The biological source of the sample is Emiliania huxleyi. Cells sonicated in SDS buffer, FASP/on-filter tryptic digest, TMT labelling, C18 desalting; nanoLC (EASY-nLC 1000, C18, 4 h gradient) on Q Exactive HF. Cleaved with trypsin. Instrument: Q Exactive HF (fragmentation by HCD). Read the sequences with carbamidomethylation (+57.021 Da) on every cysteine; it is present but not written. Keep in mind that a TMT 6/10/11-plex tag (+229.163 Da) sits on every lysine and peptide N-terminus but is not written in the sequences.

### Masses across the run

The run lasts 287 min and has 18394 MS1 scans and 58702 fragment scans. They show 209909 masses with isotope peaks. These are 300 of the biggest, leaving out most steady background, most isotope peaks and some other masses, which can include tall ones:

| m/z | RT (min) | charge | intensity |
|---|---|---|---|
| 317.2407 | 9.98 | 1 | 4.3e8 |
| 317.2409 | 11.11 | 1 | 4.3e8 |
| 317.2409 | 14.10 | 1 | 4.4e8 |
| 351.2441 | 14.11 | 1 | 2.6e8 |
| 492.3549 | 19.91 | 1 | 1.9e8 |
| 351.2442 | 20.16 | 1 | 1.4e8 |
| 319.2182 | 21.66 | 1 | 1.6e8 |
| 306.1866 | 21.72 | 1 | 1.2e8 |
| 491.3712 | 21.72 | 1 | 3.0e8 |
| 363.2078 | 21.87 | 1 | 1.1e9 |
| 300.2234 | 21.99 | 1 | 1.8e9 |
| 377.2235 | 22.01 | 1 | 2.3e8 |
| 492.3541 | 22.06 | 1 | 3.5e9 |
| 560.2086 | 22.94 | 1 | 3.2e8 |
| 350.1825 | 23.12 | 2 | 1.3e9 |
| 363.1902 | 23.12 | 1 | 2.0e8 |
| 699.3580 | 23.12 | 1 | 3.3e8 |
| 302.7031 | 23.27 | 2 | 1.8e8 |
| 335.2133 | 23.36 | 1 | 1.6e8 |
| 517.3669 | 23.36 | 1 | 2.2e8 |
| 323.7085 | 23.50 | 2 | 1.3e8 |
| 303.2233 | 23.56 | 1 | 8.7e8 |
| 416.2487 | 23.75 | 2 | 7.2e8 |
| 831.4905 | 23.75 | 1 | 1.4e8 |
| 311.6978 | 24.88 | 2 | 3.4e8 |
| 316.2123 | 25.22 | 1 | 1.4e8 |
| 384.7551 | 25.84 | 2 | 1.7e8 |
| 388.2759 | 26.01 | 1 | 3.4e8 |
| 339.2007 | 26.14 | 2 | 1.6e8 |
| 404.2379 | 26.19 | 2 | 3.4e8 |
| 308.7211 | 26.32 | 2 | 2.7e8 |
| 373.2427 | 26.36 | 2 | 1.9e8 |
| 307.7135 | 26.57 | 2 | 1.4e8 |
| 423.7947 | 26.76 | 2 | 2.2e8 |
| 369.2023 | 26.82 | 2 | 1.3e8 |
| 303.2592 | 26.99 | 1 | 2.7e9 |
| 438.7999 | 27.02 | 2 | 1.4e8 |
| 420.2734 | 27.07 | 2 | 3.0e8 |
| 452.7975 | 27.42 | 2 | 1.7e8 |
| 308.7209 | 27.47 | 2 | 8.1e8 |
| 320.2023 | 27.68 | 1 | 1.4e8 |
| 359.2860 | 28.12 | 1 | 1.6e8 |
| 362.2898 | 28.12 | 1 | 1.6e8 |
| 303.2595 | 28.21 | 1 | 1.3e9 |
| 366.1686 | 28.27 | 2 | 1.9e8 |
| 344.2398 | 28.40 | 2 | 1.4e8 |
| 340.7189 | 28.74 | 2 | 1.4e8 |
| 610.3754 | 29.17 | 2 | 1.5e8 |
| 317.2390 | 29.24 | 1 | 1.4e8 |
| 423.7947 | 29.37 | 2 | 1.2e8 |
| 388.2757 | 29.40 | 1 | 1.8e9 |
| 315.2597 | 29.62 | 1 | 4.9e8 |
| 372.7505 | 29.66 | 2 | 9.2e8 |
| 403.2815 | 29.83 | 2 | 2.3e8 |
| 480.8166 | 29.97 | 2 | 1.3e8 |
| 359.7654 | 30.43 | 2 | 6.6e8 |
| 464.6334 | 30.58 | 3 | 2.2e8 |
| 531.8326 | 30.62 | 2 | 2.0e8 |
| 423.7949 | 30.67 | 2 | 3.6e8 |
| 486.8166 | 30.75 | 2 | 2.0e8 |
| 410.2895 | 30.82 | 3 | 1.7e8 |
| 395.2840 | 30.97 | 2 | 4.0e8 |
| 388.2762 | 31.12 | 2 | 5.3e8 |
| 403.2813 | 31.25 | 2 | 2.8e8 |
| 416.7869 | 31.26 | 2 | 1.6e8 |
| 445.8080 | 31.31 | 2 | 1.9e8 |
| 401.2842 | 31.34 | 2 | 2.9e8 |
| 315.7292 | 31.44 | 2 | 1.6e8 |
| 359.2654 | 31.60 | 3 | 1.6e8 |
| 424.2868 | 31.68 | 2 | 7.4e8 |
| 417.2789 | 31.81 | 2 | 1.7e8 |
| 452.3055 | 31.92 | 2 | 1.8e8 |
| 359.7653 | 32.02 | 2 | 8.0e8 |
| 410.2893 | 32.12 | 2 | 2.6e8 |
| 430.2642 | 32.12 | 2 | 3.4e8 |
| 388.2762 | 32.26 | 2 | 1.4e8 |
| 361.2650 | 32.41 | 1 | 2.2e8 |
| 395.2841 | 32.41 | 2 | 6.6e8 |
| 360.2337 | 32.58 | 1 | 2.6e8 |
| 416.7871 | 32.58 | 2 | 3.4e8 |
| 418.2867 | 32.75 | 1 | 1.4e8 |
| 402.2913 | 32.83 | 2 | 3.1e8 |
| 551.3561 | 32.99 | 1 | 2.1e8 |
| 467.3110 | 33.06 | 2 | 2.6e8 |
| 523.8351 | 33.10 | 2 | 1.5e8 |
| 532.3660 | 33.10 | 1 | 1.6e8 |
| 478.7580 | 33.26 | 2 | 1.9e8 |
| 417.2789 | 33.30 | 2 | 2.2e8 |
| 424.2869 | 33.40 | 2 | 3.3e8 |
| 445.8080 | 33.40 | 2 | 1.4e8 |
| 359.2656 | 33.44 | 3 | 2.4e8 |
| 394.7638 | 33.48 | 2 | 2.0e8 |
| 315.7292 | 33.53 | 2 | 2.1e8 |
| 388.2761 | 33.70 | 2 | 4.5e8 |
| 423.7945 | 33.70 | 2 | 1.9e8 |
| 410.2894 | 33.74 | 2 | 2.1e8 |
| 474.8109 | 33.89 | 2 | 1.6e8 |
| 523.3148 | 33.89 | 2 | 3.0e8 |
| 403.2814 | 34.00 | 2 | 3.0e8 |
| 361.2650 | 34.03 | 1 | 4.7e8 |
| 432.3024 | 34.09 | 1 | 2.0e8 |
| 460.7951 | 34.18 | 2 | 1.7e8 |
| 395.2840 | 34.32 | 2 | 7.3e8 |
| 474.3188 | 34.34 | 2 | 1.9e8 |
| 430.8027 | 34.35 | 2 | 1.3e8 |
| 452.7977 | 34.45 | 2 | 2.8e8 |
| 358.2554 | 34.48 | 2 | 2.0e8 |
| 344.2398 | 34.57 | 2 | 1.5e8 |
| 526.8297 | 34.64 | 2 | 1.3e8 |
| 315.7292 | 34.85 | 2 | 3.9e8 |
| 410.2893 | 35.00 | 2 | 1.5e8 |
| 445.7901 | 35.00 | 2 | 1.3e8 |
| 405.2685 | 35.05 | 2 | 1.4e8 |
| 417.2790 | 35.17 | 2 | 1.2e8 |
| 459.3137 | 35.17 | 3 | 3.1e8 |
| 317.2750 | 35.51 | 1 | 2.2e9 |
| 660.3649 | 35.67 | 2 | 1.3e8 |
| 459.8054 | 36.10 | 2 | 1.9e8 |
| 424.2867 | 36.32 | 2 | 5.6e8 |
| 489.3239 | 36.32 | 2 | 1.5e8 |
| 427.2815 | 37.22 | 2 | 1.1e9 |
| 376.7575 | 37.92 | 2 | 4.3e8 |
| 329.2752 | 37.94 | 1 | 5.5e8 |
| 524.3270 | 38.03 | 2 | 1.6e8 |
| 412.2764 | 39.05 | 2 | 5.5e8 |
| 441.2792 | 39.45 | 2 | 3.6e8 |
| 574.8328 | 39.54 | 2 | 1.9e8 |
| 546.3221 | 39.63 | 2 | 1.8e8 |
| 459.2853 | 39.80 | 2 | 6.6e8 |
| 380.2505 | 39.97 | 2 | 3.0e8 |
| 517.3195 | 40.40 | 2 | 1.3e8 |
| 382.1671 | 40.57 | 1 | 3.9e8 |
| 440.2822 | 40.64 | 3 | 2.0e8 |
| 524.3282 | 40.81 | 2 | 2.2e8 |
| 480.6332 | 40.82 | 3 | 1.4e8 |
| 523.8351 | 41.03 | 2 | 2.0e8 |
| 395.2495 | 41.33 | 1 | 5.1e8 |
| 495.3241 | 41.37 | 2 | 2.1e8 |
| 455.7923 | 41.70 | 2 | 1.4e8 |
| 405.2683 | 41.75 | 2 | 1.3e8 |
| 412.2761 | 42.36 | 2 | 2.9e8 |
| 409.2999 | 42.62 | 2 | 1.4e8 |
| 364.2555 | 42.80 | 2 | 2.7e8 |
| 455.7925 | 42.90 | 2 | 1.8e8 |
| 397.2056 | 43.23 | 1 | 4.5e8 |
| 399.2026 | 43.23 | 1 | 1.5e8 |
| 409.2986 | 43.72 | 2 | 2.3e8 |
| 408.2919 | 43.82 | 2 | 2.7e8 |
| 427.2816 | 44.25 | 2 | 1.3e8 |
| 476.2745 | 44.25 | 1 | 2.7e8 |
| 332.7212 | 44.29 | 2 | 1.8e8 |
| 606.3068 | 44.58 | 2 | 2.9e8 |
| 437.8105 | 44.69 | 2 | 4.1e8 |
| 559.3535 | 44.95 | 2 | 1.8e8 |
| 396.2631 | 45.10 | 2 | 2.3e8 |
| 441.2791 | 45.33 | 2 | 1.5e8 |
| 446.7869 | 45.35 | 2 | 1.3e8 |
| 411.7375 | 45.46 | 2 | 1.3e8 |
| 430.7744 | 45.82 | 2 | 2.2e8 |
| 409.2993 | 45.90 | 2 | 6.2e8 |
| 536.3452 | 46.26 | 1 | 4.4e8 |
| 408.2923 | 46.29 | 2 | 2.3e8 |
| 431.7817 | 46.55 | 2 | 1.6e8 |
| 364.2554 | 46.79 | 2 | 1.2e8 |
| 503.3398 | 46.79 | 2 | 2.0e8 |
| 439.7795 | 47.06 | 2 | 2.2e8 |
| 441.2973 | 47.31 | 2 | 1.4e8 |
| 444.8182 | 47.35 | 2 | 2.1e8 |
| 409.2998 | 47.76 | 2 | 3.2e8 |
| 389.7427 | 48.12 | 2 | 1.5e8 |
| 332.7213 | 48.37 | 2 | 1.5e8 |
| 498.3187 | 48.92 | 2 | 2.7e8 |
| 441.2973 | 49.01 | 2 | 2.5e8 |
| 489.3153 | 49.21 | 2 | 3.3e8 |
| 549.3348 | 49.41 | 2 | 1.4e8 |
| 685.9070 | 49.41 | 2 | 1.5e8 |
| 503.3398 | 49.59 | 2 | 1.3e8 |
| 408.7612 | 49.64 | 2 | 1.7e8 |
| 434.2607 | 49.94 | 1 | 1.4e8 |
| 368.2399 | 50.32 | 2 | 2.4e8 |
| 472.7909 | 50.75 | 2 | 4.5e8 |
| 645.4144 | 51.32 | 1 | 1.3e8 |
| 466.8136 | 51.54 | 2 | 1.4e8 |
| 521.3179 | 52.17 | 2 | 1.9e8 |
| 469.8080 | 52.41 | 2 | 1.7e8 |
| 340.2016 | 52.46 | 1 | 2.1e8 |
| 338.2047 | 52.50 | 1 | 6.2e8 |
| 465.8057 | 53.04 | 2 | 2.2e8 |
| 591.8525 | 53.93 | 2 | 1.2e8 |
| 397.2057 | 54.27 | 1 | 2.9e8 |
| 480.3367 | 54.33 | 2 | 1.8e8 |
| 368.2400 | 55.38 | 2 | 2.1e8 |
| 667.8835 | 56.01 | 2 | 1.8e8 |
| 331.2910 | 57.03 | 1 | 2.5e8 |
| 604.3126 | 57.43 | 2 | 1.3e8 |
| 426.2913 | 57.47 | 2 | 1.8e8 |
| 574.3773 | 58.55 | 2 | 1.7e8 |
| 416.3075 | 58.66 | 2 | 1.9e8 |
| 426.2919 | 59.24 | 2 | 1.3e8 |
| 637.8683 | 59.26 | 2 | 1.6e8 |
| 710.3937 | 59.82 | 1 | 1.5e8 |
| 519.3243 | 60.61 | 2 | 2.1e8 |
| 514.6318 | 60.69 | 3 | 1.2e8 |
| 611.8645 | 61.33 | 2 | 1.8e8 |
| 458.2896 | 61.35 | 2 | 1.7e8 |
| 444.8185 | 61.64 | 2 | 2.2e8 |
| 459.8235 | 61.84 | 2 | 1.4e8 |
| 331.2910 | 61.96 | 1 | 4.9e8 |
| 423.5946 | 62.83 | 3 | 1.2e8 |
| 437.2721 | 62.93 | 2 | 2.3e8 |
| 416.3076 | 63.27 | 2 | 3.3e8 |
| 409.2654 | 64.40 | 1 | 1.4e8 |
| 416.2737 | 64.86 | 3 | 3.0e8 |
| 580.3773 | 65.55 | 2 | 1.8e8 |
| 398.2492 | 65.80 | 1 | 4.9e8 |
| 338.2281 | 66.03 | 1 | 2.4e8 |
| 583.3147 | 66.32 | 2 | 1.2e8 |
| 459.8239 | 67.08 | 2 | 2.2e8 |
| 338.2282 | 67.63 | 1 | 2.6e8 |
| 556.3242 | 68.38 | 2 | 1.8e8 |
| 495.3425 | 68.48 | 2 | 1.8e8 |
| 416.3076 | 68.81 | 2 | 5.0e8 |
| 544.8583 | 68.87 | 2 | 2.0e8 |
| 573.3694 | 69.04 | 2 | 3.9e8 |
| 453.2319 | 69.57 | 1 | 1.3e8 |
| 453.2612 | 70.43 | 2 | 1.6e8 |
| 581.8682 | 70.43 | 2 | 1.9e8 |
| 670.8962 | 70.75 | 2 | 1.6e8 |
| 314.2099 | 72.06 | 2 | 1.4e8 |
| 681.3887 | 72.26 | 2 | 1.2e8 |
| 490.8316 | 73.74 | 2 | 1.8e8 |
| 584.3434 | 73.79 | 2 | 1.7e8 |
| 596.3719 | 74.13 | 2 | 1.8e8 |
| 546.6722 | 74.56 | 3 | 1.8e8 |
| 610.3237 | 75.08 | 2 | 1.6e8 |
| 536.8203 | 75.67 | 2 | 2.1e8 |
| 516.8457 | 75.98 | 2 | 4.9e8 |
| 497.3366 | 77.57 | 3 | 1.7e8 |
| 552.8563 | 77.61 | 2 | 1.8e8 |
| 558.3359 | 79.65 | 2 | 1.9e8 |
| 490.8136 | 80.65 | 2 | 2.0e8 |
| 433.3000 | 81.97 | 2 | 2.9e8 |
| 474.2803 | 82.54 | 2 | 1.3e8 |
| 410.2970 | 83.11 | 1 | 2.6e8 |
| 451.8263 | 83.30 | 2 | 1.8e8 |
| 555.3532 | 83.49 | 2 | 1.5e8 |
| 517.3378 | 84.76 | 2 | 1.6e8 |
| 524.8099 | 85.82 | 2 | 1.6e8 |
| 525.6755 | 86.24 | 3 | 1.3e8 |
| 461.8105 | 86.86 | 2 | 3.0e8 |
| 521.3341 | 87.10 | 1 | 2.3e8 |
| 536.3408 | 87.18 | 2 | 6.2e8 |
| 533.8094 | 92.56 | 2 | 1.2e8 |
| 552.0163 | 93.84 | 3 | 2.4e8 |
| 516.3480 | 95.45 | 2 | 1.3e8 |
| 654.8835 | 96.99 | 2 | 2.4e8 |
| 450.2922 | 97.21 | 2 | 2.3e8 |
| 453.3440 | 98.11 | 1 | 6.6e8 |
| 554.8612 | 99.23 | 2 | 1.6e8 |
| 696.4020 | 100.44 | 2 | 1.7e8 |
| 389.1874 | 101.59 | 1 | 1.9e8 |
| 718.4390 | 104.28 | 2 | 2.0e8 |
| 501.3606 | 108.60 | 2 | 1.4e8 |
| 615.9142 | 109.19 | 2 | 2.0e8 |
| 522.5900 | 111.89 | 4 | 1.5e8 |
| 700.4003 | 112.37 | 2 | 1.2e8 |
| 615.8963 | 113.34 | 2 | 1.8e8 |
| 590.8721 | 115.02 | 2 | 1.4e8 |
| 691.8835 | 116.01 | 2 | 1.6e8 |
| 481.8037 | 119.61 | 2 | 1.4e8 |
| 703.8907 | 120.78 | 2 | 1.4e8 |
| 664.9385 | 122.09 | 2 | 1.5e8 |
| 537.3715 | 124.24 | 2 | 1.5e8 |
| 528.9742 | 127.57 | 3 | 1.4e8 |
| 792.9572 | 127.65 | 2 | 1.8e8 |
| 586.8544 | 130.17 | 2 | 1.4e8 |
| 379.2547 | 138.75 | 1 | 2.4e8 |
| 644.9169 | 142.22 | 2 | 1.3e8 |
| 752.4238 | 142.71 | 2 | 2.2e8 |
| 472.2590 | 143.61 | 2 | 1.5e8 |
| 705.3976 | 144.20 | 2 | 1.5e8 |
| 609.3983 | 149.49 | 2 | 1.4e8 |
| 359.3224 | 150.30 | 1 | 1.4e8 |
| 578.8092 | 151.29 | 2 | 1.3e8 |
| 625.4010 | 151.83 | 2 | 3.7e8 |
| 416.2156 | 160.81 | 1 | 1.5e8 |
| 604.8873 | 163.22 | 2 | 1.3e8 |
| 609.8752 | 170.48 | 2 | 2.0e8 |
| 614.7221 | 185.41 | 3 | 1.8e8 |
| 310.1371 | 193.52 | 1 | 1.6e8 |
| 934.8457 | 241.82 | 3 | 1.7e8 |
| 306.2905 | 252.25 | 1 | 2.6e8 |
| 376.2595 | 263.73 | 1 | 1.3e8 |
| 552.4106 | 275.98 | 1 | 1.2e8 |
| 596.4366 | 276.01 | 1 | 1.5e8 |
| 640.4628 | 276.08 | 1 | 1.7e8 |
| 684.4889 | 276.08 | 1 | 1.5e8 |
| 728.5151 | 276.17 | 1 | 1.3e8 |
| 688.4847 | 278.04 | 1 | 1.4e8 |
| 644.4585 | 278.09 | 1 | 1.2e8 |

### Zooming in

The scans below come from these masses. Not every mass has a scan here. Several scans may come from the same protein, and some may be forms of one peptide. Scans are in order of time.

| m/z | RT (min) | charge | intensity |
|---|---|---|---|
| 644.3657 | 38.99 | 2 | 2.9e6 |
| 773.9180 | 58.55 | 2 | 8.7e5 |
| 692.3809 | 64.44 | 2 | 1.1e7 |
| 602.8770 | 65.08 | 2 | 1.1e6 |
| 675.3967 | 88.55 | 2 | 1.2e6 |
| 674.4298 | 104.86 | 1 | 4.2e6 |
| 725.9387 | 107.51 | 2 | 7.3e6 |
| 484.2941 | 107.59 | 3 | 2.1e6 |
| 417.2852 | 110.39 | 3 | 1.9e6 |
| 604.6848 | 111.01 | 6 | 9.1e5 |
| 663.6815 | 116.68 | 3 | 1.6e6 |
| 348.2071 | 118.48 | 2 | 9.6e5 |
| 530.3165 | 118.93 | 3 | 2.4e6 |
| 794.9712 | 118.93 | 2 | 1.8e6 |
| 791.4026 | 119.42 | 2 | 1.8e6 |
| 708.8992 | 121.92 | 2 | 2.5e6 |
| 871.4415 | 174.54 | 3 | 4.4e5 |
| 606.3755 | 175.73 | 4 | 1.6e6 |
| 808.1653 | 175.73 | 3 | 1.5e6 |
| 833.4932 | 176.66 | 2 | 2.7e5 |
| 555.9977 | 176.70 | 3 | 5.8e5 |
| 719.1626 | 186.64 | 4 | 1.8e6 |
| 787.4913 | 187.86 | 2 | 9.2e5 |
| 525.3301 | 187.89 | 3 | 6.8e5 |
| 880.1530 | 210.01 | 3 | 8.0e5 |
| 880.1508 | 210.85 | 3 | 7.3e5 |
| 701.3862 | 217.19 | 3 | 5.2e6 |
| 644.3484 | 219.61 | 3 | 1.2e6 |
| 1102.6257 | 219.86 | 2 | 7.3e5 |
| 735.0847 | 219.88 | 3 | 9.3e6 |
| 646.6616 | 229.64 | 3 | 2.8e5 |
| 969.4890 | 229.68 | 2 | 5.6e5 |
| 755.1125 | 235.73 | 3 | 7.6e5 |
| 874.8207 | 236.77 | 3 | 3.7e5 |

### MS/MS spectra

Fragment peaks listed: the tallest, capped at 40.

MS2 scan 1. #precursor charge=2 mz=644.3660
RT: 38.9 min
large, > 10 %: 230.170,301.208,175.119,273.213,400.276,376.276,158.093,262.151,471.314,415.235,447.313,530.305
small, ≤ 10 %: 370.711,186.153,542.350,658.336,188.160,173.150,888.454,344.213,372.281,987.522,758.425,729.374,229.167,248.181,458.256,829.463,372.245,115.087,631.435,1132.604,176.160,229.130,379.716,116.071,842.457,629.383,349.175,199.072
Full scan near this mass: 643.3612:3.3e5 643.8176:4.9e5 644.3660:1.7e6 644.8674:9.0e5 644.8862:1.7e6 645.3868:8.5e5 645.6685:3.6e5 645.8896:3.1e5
Call: AVAASEAAAAAR
Confidence: confident, 99%
Source protein: Uncharacterized protein (EHUX00137_LOCUS8978, A0A7S3RVT0)
Annotated peaks: y1-NH3 (158.09), y1 (175.12), y2-NH3 (229.13), cleaved tag (230.17), a1 (273.21), b1 (301.21), a2 (372.28), b2 (400.28), b3 (471.31), y6 (530.31), b4 (542.35), b5 (629.38), b6 (758.43), b7 (829.46), y10 (888.45), y11 (987.52)
Another precursor seems to contribute: NNAEAIAK [z=2] - y1 (376.28), y2 (447.31), b2 (458.26), y4 (631.44), b4 (658.34), b5 (729.37), b6 (842.46)

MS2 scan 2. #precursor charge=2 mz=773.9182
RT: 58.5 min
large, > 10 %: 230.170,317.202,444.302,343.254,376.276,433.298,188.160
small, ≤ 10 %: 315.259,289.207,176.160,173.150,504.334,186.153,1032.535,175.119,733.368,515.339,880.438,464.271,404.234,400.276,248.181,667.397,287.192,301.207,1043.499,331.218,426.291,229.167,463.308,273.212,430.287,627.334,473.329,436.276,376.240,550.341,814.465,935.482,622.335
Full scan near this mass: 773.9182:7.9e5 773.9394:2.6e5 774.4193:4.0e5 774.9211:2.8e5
Call: SSGGSQFYAGK
Confidence: confident, 99%
Source protein: fructose-bisphosphate aldolase (J3RXY9)
Annotated peaks: cleaved tag (230.17), a1 (289.21), b1 (317.20), a2 (376.24), y1 (376.28), b2 (404.23), y2 (433.30), y3 (504.33), y4 (667.40), b6 (733.37), y5 (814.47), b7 (880.44), b8 (1043.50)

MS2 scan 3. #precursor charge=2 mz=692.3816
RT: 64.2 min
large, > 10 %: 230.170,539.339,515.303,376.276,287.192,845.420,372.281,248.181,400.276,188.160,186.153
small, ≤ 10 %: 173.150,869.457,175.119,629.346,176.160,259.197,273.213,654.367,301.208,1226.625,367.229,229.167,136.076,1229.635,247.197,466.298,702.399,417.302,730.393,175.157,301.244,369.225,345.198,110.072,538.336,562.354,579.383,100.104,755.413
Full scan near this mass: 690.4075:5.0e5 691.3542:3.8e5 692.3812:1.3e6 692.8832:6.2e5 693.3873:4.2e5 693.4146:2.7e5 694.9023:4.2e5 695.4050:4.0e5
Call: GLDNTDYK
Confidence: confident, 99%
Source protein: fructose-bisphosphate aldolase (J3RXY9)
Annotated peaks: immonium Y (136.08), cleaved tag (230.17), a1 (259.20), b1 (287.19), a2 (372.28), y1 (376.28), b2 (400.28), b3 (515.30), y2 (539.34), b4 (629.35), y3 (654.37), a5 (702.40), b5 (730.39), y4 (755.41), b6 (845.42), y5 (869.46)

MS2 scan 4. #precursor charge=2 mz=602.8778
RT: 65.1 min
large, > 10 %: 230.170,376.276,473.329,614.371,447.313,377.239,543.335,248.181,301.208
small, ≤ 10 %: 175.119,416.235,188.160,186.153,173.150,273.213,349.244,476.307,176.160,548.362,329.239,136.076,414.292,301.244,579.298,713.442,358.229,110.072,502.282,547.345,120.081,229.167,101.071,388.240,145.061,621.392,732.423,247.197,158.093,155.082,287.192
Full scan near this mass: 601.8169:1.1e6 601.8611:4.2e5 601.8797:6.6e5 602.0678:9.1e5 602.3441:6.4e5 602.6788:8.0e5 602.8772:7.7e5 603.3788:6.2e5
Call: FVAGQPK
Confidence: tentative, 55%
Source protein: isopentenyl-diphosphate Delta-isomerase (EMIHUDRAFT_68652, R1DCU7), if the peptide is right
Annotated peaks: immonium Q (101.07), immonium F (120.08), cleaved tag (230.17), a1 (349.24), y1 (376.28), b1 (377.24), y2 (473.33), b2 (476.31), b3 (547.35), b5 (732.42)

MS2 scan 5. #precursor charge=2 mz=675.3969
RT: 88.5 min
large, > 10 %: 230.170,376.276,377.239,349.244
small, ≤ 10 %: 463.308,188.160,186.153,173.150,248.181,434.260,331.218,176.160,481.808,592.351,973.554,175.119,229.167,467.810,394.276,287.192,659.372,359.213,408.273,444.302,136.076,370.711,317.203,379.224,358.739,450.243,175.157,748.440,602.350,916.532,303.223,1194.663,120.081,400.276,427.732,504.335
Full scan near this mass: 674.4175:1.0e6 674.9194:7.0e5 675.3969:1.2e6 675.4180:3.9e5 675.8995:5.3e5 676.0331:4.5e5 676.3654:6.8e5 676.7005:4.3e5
Call: FGPAGVESK
Confidence: confident, 99%
Source protein: J domain-containing protein (EHUX00137_LOCUS13964, A0A7S3W942)
Annotated peaks: immonium F (120.08), cleaved tag (230.17), a1 (349.24), y1 (376.28), b1 (377.24), b2 (434.26), y2 (463.31), y3 (592.35), b4 (602.35), b5 (659.37), y5 (748.44), y7 (916.53), y8 (973.55)

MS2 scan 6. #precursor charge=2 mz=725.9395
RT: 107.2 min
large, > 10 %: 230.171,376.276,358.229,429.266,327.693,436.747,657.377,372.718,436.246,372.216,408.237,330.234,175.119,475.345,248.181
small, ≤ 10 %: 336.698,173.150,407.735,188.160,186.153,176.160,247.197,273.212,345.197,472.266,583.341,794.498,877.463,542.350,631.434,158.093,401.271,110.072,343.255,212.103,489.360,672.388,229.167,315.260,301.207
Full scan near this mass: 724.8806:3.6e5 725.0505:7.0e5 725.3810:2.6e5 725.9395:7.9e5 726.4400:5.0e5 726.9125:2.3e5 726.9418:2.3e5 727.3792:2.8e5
Call: QAIDYGVVK
Confidence: confident, 99%
Source protein: fructose-bisphosphate aldolase (J3RXY9)
Annotated peaks: cleaved tag (230.17), a1 (330.23), b1 (358.23), y1 (376.28), a2 (401.27), b2 (429.27), y2 (475.35), b3 (542.35), y4 (631.43), b4 (657.38), y5 (794.50), b6 (877.46)

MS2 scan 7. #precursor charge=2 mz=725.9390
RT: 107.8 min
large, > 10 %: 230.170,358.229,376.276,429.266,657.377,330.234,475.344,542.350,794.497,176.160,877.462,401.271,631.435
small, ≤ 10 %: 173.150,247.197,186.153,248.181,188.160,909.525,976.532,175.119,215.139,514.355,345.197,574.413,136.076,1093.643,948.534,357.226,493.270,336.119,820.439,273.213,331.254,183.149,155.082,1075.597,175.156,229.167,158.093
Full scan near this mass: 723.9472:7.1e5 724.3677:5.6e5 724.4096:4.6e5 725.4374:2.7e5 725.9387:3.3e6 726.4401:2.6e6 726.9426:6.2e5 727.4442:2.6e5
Same precursor as scan 6. Recurring here: that scan's b2, b3, b4, b6, y1, y2, y4 and y5.
Call: QAIDYGVVK
Confidence: confident, 99%
Source protein: fructose-bisphosphate aldolase (J3RXY9)
Annotated peaks: immonium Y (136.08), cleaved tag (230.17), a1 (330.23), int DYG (336.12), b1 (358.23), y1 (376.28), a2 (401.27), b2 (429.27), y2 (475.34), a3 (514.36), b3 (542.35), y3 (574.41), y4 (631.44), b4 (657.38), y5 (794.50), b5 (820.44), b6 (877.46), y6 (909.53), a7 (948.53), b7 (976.53), b8 (1075.60), y8 (1093.64)

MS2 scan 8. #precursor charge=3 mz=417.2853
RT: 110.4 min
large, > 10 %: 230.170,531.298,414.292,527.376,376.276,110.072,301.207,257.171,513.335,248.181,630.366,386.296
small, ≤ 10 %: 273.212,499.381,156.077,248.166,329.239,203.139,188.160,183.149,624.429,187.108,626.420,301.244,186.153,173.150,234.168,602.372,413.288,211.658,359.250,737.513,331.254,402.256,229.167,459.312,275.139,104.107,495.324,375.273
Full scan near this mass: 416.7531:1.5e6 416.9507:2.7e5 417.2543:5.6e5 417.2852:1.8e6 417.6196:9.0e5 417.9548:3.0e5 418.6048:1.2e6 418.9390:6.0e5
Call: ALLPLHK
Confidence: confident, 99%
Source protein: Serine/threonine protein phosphatase 2A regulatory subunit (EMIHUDRAFT_434541, R1D433)
Annotated peaks: immonium H (110.07), cleaved tag (230.17), y2^2+ (257.17), a1 (273.21), b1 (301.21), y1-NH3 (359.25), y1 (376.28), a2 (386.30), b2 (414.29), y2-H2O (495.32), a3 (499.38), y2 (513.34), b3 (527.38), b4 (624.43), y3 (626.42), b5 (737.51)

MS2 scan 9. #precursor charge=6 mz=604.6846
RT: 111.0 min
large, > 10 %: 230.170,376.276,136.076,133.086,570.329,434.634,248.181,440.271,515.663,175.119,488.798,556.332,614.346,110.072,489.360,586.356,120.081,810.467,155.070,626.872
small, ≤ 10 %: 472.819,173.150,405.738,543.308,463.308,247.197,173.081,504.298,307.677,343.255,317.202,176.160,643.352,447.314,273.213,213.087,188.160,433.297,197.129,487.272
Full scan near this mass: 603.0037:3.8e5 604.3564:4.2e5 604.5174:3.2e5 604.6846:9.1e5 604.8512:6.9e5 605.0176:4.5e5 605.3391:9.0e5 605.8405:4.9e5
Call: KYEPYLNSQIGNPDGADKPNKK via the M+1 peak
Confidence: fairly confident, 90%
Source protein: fructose-bisphosphate aldolase (J3RXY9)
Annotated peaks: immonium Y (136.08), cleaved tag (230.17), y1 (376.28), y5^3+ (434.63), b3^2+ (440.27), y4^2+ (472.82), b4^2+ (488.80), y8^3+ (515.66), b5^2+ (570.33), y10^3+ (586.36), b6^2+ (626.87)

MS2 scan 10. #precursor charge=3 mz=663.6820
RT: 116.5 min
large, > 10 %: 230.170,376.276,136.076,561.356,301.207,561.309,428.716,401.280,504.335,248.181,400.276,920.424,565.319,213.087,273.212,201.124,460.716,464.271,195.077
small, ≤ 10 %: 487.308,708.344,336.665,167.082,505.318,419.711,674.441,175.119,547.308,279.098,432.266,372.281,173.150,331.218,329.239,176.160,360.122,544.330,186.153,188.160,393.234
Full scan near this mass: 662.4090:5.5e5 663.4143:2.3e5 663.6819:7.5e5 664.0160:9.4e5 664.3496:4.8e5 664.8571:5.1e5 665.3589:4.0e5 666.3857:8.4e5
Call: TTEM[Oxidation]ETVYDLGQK
Confidence: confident, 99%
Source protein: RuvB-like helicase (EHUX00137_LOCUS38370, A0A7S3TH81)
Annotated peaks: immonium Y (136.08), int TV (201.12), cleaved tag (230.17), int YD (279.10), b1 (331.22), y1 (376.28), b2 (432.27), y2-NH3 (487.31), y2 (504.34), y3-NH3 (544.33), b3 (561.31), y3 (561.36), y4 (674.44), b4 (708.34), b6-H2O (920.42)

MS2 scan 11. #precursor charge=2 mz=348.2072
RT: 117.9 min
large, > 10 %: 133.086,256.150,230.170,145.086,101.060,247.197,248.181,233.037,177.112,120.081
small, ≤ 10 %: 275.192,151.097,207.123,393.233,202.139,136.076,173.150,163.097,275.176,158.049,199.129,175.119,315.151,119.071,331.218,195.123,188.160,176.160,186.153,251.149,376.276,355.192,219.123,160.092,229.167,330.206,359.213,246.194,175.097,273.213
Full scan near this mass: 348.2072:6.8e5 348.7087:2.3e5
Call: not identified

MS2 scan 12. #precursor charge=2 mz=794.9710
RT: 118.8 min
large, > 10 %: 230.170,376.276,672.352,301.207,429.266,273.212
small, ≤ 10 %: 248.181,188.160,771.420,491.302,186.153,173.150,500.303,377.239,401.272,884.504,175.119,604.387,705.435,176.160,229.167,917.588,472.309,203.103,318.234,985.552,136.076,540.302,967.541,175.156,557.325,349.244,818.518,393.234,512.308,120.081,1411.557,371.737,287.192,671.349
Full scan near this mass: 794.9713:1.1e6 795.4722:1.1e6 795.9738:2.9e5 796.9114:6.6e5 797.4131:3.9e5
Call: AQAGDVITIDK
Confidence: confident, 99%
Source protein: RuvB-like helicase (EHUX00137_LOCUS38370, A0A7S3TH81)
Annotated peaks: cleaved tag (230.17), a1 (273.21), b1 (301.21), y1 (376.28), a2 (401.27), b2 (429.27), a3 (472.31), y2 (491.30), b3 (500.30), b4-NH3 (540.30), b4 (557.33), y3 (604.39), b5 (672.35), y4 (705.44), b6 (771.42), y5 (818.52), b7 (884.50), y6 (917.59), b8-H2O (967.54), b8 (985.55)

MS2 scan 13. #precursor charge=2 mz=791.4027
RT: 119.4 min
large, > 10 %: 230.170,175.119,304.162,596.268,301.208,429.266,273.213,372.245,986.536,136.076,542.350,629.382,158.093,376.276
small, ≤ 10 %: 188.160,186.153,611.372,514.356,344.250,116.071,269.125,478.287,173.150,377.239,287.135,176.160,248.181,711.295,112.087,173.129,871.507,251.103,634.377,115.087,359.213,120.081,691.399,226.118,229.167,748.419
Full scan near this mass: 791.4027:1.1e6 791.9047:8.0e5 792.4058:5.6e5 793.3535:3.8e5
Call: AAGLSLEDYEER
Confidence: confident, 99%
Source protein: Uncharacterized protein (EMIHUDRAFT_350670, R1DLI5)
Annotated peaks: immonium R-NH3 (112.09), immonium Y (136.08), y1-NH3 (158.09), y1 (175.12), cleaved tag (230.17), a1 (273.21), y2-NH3 (287.14), b1 (301.21), y2 (304.16), a2 (344.25), b2 (372.25), b3 (429.27), a4 (514.36), b4 (542.35), y4 (596.27), b5-H2O (611.37), b5 (629.38), y5 (711.30), b7 (871.51), b8 (986.54)

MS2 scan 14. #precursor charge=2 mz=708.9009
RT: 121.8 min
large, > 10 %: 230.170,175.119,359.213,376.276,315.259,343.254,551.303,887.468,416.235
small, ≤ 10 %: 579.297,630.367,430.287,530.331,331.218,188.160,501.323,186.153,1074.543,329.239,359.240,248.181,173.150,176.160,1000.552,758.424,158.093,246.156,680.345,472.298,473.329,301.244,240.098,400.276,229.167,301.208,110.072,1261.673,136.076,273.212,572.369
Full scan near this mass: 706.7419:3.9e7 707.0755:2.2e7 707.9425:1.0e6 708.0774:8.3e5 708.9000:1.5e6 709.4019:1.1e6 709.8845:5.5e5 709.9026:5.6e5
Call: ISAEQELLER
Confidence: confident, 99%
Source protein: Uncharacterized protein (EMIHUDRAFT_350670, R1DLI5)
Annotated peaks: y1-NH3 (158.09), y1 (175.12), cleaved tag (230.17), a1 (315.26), b1 (343.25), b2 (430.29), a3 (473.33), b3 (501.32), y4 (530.33), b4 (630.37), b5 (758.42), b6 (887.47), b7 (1000.55), y9 (1074.54)

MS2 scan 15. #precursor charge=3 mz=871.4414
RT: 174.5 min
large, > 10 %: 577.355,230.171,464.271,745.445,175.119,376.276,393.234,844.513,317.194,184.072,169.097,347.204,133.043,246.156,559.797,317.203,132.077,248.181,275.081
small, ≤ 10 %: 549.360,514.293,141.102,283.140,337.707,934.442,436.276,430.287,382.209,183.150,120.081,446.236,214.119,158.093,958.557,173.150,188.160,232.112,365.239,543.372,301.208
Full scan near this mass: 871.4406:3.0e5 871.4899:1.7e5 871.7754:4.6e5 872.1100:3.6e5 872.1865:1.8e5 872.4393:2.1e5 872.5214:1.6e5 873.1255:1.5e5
Call: YAIPAVNCVTSSSVNTCLEAAR
Confidence: confident, 99%
Source protein: fructose-bisphosphate aldolase (J3RXY9)
Annotated peaks: immonium C(cam) (133.04), int PA-CO (141.10), y1-NH3 (158.09), int PA (169.10), y1 (175.12), int VN (214.12), cleaved tag (230.17), y2 (246.16), int NC (275.08), y3 (317.19), a1 (365.24), int PAVN (382.21), b1 (393.23), a2 (436.28), y4 (446.24), b2 (464.27), a3 (549.36), b3 (577.36), b5 (745.45), b6 (844.51), y8 (934.44), b7 (958.56)

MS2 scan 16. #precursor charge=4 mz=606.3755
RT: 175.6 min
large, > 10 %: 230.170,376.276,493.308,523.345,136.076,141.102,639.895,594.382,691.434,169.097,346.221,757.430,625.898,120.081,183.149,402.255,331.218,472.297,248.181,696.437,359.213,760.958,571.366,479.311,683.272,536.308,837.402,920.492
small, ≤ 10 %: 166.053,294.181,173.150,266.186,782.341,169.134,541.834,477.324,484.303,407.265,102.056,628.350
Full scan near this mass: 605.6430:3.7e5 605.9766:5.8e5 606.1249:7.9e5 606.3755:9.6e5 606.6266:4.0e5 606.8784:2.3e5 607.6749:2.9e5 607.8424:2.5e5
Call: TAPEKPPVIEPLPAFK via the M+1 peak
Confidence: confident, 99%
Source protein: Serine/threonine protein phosphatase 2A regulatory subunit (EMIHUDRAFT_434541, R1D433)
Annotated peaks: immonium E (102.06), immonium F (120.08), int AP-CO (141.10), int AP (169.10), cleaved tag (230.17), int PPV (294.18), b1 (331.22), y4^2+ (346.22), y1 (376.28), b2 (402.26), int PPVI (407.27), b5-H2O^2+ (484.30), b5^2+ (493.31), y2 (523.35), int PPVIE (536.31), b6^2+ (541.83), y3 (594.38), b4 (628.35), b8^2+ (639.90), y4 (691.43), b9^2+ (696.44), b10^2+ (760.96)

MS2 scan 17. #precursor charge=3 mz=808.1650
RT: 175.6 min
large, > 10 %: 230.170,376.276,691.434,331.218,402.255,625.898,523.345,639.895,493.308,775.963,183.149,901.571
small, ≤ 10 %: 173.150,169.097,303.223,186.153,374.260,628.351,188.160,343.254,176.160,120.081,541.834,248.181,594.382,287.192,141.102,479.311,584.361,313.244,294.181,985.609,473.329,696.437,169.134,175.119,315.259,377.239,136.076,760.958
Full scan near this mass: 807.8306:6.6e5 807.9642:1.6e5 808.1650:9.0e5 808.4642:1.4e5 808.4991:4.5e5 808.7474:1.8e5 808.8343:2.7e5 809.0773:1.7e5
Call: TAPEKPPVIEPLPAFK via the M+1 peak
Confidence: confident, 99%
Source protein: Serine/threonine protein phosphatase 2A regulatory subunit (EMIHUDRAFT_434541, R1D433)
Annotated peaks: immonium F (120.08), int AP-CO (141.10), int AP (169.10), cleaved tag (230.17), int PPV (294.18), a1 (303.22), b1 (331.22), a2 (374.26), y1 (376.28), b2 (402.26), b5^2+ (493.31), y2 (523.35), b6^2+ (541.83), int PEK (584.36), y3 (594.38), b4 (628.35), b8^2+ (639.90), y4 (691.43), b9^2+ (696.44), b10^2+ (760.96), y6 (901.57), b5 (985.61)

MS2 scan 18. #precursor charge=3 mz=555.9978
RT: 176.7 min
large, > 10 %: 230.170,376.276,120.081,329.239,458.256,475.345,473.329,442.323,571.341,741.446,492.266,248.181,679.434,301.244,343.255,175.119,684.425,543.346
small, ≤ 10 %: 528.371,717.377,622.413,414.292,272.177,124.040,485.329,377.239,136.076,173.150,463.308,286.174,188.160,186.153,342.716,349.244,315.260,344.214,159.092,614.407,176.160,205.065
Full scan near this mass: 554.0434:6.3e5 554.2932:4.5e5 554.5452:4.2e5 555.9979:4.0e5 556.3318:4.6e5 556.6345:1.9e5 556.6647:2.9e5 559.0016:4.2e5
Call: NNILGM[Oxidation]VGFVK
Confidence: confident, 99%
Source protein: Uncharacterized protein (EMIHUDRAFT_350670, R1DLI5)
Annotated peaks: immonium F (120.08), int GM[Oxidation] (205.07), cleaved tag (230.17), b1 (344.21), y1 (376.28), b2 (458.26), y2 (475.35), a3 (543.35), b3 (571.34), y3 (622.41), y4 (679.43), b4 (684.43), b5 (741.45)

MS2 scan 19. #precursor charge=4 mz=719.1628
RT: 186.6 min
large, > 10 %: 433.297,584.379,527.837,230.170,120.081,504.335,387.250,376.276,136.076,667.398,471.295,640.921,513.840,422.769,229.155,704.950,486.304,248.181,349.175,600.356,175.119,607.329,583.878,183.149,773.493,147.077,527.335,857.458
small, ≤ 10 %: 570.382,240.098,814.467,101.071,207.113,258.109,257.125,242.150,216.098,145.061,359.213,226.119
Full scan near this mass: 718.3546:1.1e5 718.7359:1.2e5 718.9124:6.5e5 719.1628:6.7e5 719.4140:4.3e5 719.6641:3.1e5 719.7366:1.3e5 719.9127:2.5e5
Call: KADAPIIIQFSSGGSQFYAGK via the M+1 peak
Confidence: confident, 99%
Source protein: fructose-bisphosphate aldolase (J3RXY9)
Annotated peaks: immonium Q (101.07), immonium F (120.08), immonium Y (136.08), int SG (145.06), int SQ (216.10), cleaved tag (230.17), int IQ (242.15), int ADA (258.11), y1 (376.28), b3^2+ (387.25), b4^2+ (422.77), y2 (433.30), b5^2+ (471.30), y3 (504.34), b6^2+ (527.84), b7^2+ (584.38), b8^2+ (640.92), y4 (667.40), b9^2+ (704.95), b3 (773.49), y5 (814.47)

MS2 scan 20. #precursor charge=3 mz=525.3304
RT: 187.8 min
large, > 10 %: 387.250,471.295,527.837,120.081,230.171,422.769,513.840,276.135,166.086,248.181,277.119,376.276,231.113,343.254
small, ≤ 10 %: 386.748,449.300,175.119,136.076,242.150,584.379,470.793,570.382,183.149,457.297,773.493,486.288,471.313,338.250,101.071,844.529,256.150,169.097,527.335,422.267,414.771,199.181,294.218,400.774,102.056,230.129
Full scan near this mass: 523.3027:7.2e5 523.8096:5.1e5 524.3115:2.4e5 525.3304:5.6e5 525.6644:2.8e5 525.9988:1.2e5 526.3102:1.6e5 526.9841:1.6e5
Call: KADAPIIIQF
Confidence: confident, 99%
Source protein: fructose-bisphosphate aldolase (J3RXY9)
Annotated peaks: immonium Q (101.07), immonium F (120.08), y1 (166.09), int AP (169.10), cleaved tag (230.17), int IQ (242.15), y2-H2O (276.14), y2-NH3 (277.12), b1^2+ (294.22), b3^2+ (387.25), b4^2+ (422.77), b5^2+ (471.30), b6^2+ (527.84), b7^2+ (584.38), b3 (773.49), b4 (844.53)

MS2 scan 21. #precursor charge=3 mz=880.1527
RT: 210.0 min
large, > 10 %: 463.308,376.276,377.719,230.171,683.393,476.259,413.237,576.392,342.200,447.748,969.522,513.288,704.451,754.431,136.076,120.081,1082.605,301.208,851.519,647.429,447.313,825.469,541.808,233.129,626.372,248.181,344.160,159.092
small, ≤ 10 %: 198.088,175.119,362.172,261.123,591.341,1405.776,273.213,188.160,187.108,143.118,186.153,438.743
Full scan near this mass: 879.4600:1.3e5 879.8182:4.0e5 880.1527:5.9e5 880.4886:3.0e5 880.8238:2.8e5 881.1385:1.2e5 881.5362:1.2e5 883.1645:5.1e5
Call: APDLGAASGLVAGGVSSM[Oxidation]FGALSK via the M+1 peak
Confidence: confident, 99%
Source protein: Uncharacterized protein (EHUX00137_LOCUS32372, A0A7S3T521)
Annotated peaks: immonium F (120.08), int VS (187.11), cleaved tag (230.17), a1 (273.21), b1 (301.21), y1 (376.28), y2 (463.31), b3 (513.29), y3 (576.39), b4 (626.37), y4 (647.43), b5 (683.39), y5 (704.45), b6 (754.43), b7 (825.47), y6 (851.52), b9 (969.52), b10 (1082.61)

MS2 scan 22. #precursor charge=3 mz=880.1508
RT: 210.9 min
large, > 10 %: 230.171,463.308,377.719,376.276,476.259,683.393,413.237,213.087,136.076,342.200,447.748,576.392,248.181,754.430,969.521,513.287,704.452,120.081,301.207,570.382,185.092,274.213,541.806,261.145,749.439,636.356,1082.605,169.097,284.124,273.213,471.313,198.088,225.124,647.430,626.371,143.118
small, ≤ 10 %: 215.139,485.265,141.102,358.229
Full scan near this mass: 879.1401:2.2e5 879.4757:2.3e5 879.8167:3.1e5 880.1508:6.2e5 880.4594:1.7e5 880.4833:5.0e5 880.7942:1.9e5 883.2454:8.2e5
Call: APDLGAASGLVAGGVSSM[Oxidation]FGALSK via the M+1 peak
Confidence: confident, 99%
Source protein: Uncharacterized protein (EHUX00137_LOCUS32372, A0A7S3T521)
Annotated peaks: immonium F (120.08), int PD-CO (185.09), int PD (213.09), cleaved tag (230.17), a1 (273.21), b1 (301.21), y1 (376.28), y2 (463.31), b3 (513.29), y3 (576.39), b4 (626.37), y4 (647.43), b5 (683.39), y5 (704.45), b6 (754.43), b9 (969.52), b10 (1082.61)

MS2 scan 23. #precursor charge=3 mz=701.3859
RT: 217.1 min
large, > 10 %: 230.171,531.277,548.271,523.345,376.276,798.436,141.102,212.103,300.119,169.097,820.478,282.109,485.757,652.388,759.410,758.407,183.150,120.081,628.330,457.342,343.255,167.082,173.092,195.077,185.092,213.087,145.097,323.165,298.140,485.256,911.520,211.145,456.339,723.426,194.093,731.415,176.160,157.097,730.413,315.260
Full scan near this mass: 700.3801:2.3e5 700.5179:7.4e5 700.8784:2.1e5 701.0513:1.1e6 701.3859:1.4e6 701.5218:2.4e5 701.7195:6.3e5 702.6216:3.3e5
Call: WDPLGLAPSDPAEFK via the M+1 peak
Confidence: confident, 99%
Source protein: Light harvesting protein (Lhcf34_1, R1DK54)
Annotated peaks: immonium F (120.08), cleaved tag (230.17), int PSD-H2O (282.11), int PAE (298.14), int PSD (300.12), y1 (376.28), y2 (523.35), b2 (531.28), b3 (628.33), y3 (652.39), y4 (723.43), b5 (798.44), y5 (820.48), b6 (911.52)

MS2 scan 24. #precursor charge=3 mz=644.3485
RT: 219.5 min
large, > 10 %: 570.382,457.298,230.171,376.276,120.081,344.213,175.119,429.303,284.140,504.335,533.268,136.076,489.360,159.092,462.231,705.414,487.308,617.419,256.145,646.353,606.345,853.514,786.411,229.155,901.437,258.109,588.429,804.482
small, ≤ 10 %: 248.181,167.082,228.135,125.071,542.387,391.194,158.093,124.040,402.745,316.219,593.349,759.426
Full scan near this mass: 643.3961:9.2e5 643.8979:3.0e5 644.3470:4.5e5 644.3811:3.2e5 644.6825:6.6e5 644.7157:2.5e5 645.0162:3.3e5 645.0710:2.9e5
Call: NLLPWLDGM[Oxidation]LAASER
Confidence: confident, 99%
Source protein: fructose-bisphosphate aldolase (J3RXY9)
Annotated peaks: y1-NH3 (158.09), immonium W (159.09), y1 (175.12), cleaved tag (230.17), int PW-CO (256.15), int PW (284.14), a1 (316.22), b1 (344.21), y3 (391.19), a2 (429.30), b2 (457.30), y4 (462.23), y5 (533.27), a3 (542.39), b3 (570.38), y6 (646.35), y8-CH4SO (786.41), b5 (853.51), y9-CH4SO (901.44)

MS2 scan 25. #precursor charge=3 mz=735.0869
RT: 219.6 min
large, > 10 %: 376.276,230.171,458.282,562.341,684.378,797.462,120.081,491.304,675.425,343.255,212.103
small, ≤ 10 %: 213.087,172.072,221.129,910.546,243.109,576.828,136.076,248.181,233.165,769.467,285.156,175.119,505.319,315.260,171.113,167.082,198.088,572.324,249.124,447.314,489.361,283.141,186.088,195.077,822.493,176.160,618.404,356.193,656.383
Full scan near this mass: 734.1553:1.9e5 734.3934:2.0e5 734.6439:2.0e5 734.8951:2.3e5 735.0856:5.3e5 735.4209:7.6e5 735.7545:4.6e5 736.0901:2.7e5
Call: LDPEILGNAQTFIADK
Confidence: confident, 99%
Source protein: fructose-bisphosphate aldolase (J3RXY9)
Annotated peaks: immonium F (120.08), int LG (171.11), int GN (172.07), int NA (186.09), int DP (213.09), int TF-CO (221.13), cleaved tag (230.17), int GNA (243.11), int TF (249.12), int LGN (285.16), a1 (315.26), b1 (343.26), int LGNA (356.19), y1 (376.28), b2 (458.28), y2 (491.30), y3 (562.34), a4 (656.38), y4 (675.43), b4 (684.38), a5 (769.47), b5 (797.46), y5 (822.49), b6 (910.55)

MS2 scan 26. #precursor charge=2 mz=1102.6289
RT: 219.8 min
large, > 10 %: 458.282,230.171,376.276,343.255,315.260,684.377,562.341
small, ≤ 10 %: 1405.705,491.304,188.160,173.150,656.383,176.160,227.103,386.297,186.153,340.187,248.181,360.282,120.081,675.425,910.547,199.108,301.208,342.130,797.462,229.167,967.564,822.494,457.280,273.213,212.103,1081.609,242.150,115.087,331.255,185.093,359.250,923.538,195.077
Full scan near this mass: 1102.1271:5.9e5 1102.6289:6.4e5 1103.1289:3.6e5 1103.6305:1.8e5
Call: LDPEILGNAQTFIADK via the M+1 peak
Confidence: confident, 99%
Source protein: fructose-bisphosphate aldolase (J3RXY9)
Annotated peaks: immonium F (120.08), int PE-CO (199.11), int PE (227.10), cleaved tag (230.17), a1 (315.26), int PEI (340.19), int DPE (342.13), b1 (343.26), y1-NH3 (359.25), y1 (376.28), b2 (458.28), y2 (491.30), y3 (562.34), a4 (656.38), y4 (675.43), b4 (684.38), b5 (797.46), y5 (822.49), b6 (910.55), y6 (923.54), b7 (967.56), b8 (1081.61)

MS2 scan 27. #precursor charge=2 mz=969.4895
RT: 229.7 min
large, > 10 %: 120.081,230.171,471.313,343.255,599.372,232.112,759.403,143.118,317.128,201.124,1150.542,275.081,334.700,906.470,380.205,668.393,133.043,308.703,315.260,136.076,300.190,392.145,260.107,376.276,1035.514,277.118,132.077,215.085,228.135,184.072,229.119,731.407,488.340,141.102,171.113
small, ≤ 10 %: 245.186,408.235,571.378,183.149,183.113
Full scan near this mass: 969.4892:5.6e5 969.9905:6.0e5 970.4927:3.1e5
Call: LQQCFEDLNCVGIL
Confidence: confident, 99%
Source protein: fructose-bisphosphate aldolase (J3RXY9)
Annotated peaks: immonium F (120.08), immonium C(cam) (133.04), int GI-CO (143.12), int GI (171.11), int DL-CO (201.12), int LN (228.14), int DL (229.12), cleaved tag (230.17), int CV-CO (232.11), y2 (245.19), int CV (260.11), int NC (275.08), int FE (277.12), a1 (315.26), int CVG (317.13), b1 (343.26), int FED (392.15), b2 (471.31), a3 (571.38), b3 (599.37), a4 (731.41), b4 (759.40), b5 (906.47), b6 (1035.51), b7 (1150.54)

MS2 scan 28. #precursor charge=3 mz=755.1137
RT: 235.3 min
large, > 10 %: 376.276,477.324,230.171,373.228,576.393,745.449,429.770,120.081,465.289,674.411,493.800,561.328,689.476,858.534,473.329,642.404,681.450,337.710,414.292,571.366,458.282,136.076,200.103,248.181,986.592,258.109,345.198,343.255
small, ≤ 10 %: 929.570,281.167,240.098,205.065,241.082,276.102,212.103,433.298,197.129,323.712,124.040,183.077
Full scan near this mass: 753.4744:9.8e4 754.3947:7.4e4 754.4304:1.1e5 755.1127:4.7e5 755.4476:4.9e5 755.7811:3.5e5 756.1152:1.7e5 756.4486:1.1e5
Call: LAM[Oxidation]IAIAGM[Oxidation]IAQELVTK
Confidence: confident, 99%
Source protein: Light harvesting protein (Lhcf34_1, R1DK54)
Annotated peaks: int AQ (200.10), int GM[Oxidation] (205.07), cleaved tag (230.17), int QE-H2O (240.10), int QE (258.11), int AGM[Oxidation] (276.10), b1 (343.26), y1 (376.28), b2 (414.29), y2 (477.32), b3 (561.33), y3 (576.39), b4 (674.41), b5-CH4SO (681.45), y4 (689.48), b5 (745.45), b6 (858.53), b7 (929.57), b8 (986.59)

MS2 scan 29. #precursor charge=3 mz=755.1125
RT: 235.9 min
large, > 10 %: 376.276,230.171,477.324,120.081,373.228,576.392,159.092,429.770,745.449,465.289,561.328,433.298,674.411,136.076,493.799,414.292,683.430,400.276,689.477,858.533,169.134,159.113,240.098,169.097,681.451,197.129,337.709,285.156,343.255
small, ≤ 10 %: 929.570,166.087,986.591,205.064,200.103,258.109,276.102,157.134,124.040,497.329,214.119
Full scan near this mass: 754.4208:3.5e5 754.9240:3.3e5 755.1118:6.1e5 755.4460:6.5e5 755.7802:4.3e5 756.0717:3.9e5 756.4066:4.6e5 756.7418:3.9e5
The same precursor as scan 28. Recurring here: that scan's b5, b6, b7, b8, y1, y2, y3 and y4.
Call: LAM[Oxidation]IAIAGM[Oxidation]IAQELVTK
Confidence: confident, 99%
Source protein: Light harvesting protein (Lhcf34_1, R1DK54)
Annotated peaks: int AQ (200.10), int GM[Oxidation] (205.06), cleaved tag (230.17), int QE-H2O (240.10), int QE (258.11), int AGM[Oxidation] (276.10), b1 (343.26), y1 (376.28), b2 (414.29), y2 (477.32), b3-CH4SO (497.33), b3 (561.33), y3 (576.39), b4 (674.41), b5-CH4SO (681.45), y4 (689.48), b5 (745.45), b6 (858.53), b7 (929.57), b8 (986.59)

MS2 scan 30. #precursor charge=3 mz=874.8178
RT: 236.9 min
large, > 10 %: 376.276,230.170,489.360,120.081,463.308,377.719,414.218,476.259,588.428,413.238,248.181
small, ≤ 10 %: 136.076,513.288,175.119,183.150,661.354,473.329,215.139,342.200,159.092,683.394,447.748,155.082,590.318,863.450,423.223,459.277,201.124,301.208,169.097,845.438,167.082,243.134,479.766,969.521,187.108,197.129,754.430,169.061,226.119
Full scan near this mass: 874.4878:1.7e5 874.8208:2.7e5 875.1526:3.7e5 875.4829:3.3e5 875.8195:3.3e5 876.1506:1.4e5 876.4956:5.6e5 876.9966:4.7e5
Call: APDLGAASGLVAGGVSSMFGALSK via the M+1 peak
Confidence: fairly confident, 90%
Source protein: Uncharacterized protein (EHUX00137_LOCUS32372, A0A7S3T521)
Annotated peaks: immonium F (120.08), cleaved tag (230.17), b1 (301.21), y1 (376.28), y2 (463.31), b3 (513.29), b5 (683.39), b6 (754.43), b9 (969.52)

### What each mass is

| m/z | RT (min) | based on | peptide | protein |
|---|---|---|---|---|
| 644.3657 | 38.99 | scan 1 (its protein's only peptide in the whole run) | AVAASEAAAAAR | Uncharacterized protein (A0A7S3RVT0) (rests on one peptide) |
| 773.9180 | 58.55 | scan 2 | SSGGSQFYAGK | fructose-bisphosphate aldolase (J3RXY9) |
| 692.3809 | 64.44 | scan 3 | GLDNTDYK | fructose-bisphosphate aldolase (J3RXY9) |
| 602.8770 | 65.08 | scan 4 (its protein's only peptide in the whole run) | FVAGQPK (uncertain) | isopentenyl-diphosphate Delta-isomerase (R1DCU7), if the peptide is right (rests on one peptide) |
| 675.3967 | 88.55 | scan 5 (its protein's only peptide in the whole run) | FGPAGVESK | J domain-containing protein (A0A7S3W942) (rests on one peptide) |
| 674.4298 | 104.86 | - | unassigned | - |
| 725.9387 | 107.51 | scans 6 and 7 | QAIDYGVVK | fructose-bisphosphate aldolase (J3RXY9) |
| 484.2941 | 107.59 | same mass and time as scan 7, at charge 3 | QAIDYGVVK | fructose-bisphosphate aldolase (J3RXY9) |
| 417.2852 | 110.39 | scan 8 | ALLPLHK | Serine/threonine protein phosphatase 2A regulatory subunit (R1D433) |
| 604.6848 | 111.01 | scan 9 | KYEPYLNSQIGNPDGADKPNKK via the M+1 peak | fructose-bisphosphate aldolase (J3RXY9) |
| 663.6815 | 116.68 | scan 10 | TTEM[Oxidation]ETVYDLGQK | RuvB-like helicase (A0A7S3TH81) |
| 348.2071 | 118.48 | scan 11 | unassigned | - |
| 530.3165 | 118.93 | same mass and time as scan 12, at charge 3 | AQAGDVITIDK | RuvB-like helicase (A0A7S3TH81) |
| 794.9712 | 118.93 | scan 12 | AQAGDVITIDK | RuvB-like helicase (A0A7S3TH81) |
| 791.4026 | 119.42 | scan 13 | AAGLSLEDYEER | Uncharacterized protein (R1DLI5) |
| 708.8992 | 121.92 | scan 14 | ISAEQELLER | Uncharacterized protein (R1DLI5) |
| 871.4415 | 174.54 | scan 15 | YAIPAVNCVTSSSVNTCLEAAR | fructose-bisphosphate aldolase (J3RXY9) |
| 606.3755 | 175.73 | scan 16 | TAPEKPPVIEPLPAFK via the M+1 peak | Serine/threonine protein phosphatase 2A regulatory subunit (R1D433) |
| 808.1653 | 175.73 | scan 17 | TAPEKPPVIEPLPAFK via the M+1 peak | Serine/threonine protein phosphatase 2A regulatory subunit (R1D433) |
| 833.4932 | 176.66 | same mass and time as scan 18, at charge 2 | NNILGM[Oxidation]VGFVK | Uncharacterized protein (R1DLI5) |
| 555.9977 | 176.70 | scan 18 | NNILGM[Oxidation]VGFVK | Uncharacterized protein (R1DLI5) |
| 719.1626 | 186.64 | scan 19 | KADAPIIIQFSSGGSQFYAGK via the M+1 peak | fructose-bisphosphate aldolase (J3RXY9) |
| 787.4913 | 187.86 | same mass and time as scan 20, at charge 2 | KADAPIIIQF | fructose-bisphosphate aldolase (J3RXY9) |
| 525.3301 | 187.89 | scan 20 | KADAPIIIQF | fructose-bisphosphate aldolase (J3RXY9) |
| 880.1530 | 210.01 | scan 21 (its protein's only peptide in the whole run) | APDLGAASGLVAGGVSSM[Oxidation]FGALSK via the M+1 peak | Uncharacterized protein (A0A7S3T521) (rests on one peptide) |
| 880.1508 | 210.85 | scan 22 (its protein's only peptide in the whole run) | APDLGAASGLVAGGVSSM[Oxidation]FGALSK via the M+1 peak | Uncharacterized protein (A0A7S3T521) (rests on one peptide) |
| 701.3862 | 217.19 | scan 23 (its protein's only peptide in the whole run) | WDPLGLAPSDPAEFK via the M+1 peak | Light harvesting protein (R1DK54) (rests on one peptide) |
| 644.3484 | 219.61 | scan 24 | NLLPWLDGM[Oxidation]LAASER | fructose-bisphosphate aldolase (J3RXY9) |
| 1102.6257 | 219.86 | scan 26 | LDPEILGNAQTFIADK via the M+1 peak | fructose-bisphosphate aldolase (J3RXY9) |
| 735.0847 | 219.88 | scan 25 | LDPEILGNAQTFIADK | fructose-bisphosphate aldolase (J3RXY9) |
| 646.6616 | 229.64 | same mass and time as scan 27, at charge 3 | LQQCFEDLNCVGIL | fructose-bisphosphate aldolase (J3RXY9) |
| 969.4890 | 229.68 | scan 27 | LQQCFEDLNCVGIL | fructose-bisphosphate aldolase (J3RXY9) |
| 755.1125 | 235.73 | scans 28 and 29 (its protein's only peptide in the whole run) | LAM[Oxidation]IAIAGM[Oxidation]IAQELVTK | Light harvesting protein (R1DK54) (rests on one peptide) |
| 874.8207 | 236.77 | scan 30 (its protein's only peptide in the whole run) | APDLGAASGLVAGGVSSMFGALSK via the M+1 peak | Uncharacterized protein (A0A7S3T521) (rests on one peptide) |

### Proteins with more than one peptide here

- Scans 2, 3, 6, 7, 9, 15, 19, 20, 24, 25, 26 and 27: 10 peptides of fructose-bisphosphate aldolase (J3RXY9). These scans cover residues 97-147, 181-195, 304-319, 345-353, 374-395 and 414-427 of its 448 residues.
- Scans 8, 16 and 17: 2 peptides of Serine/threonine protein phosphatase 2A regulatory subunit (EMIHUDRAFT_434541, R1D433). These scans cover residues 67-82 and 299-305 of its 560 residues.
- Scans 10 and 12: 2 peptides of RuvB-like helicase (EHUX00137_LOCUS38370, A0A7S3TH81). These scans cover residues 135-147 and 157-167 of its 196 residues.
- Scans 13, 14 and 18: 3 peptides of Uncharacterized protein (EMIHUDRAFT_350670, R1DLI5). These scans cover residues 22-32, 48-57 and 70-81 of its 100 residues.
- Scans 23, 28 and 29: 2 peptides of Light harvesting protein (Lhcf34_1, R1DK54). These scans cover residues 188-202 and 214-230 of its 234 residues.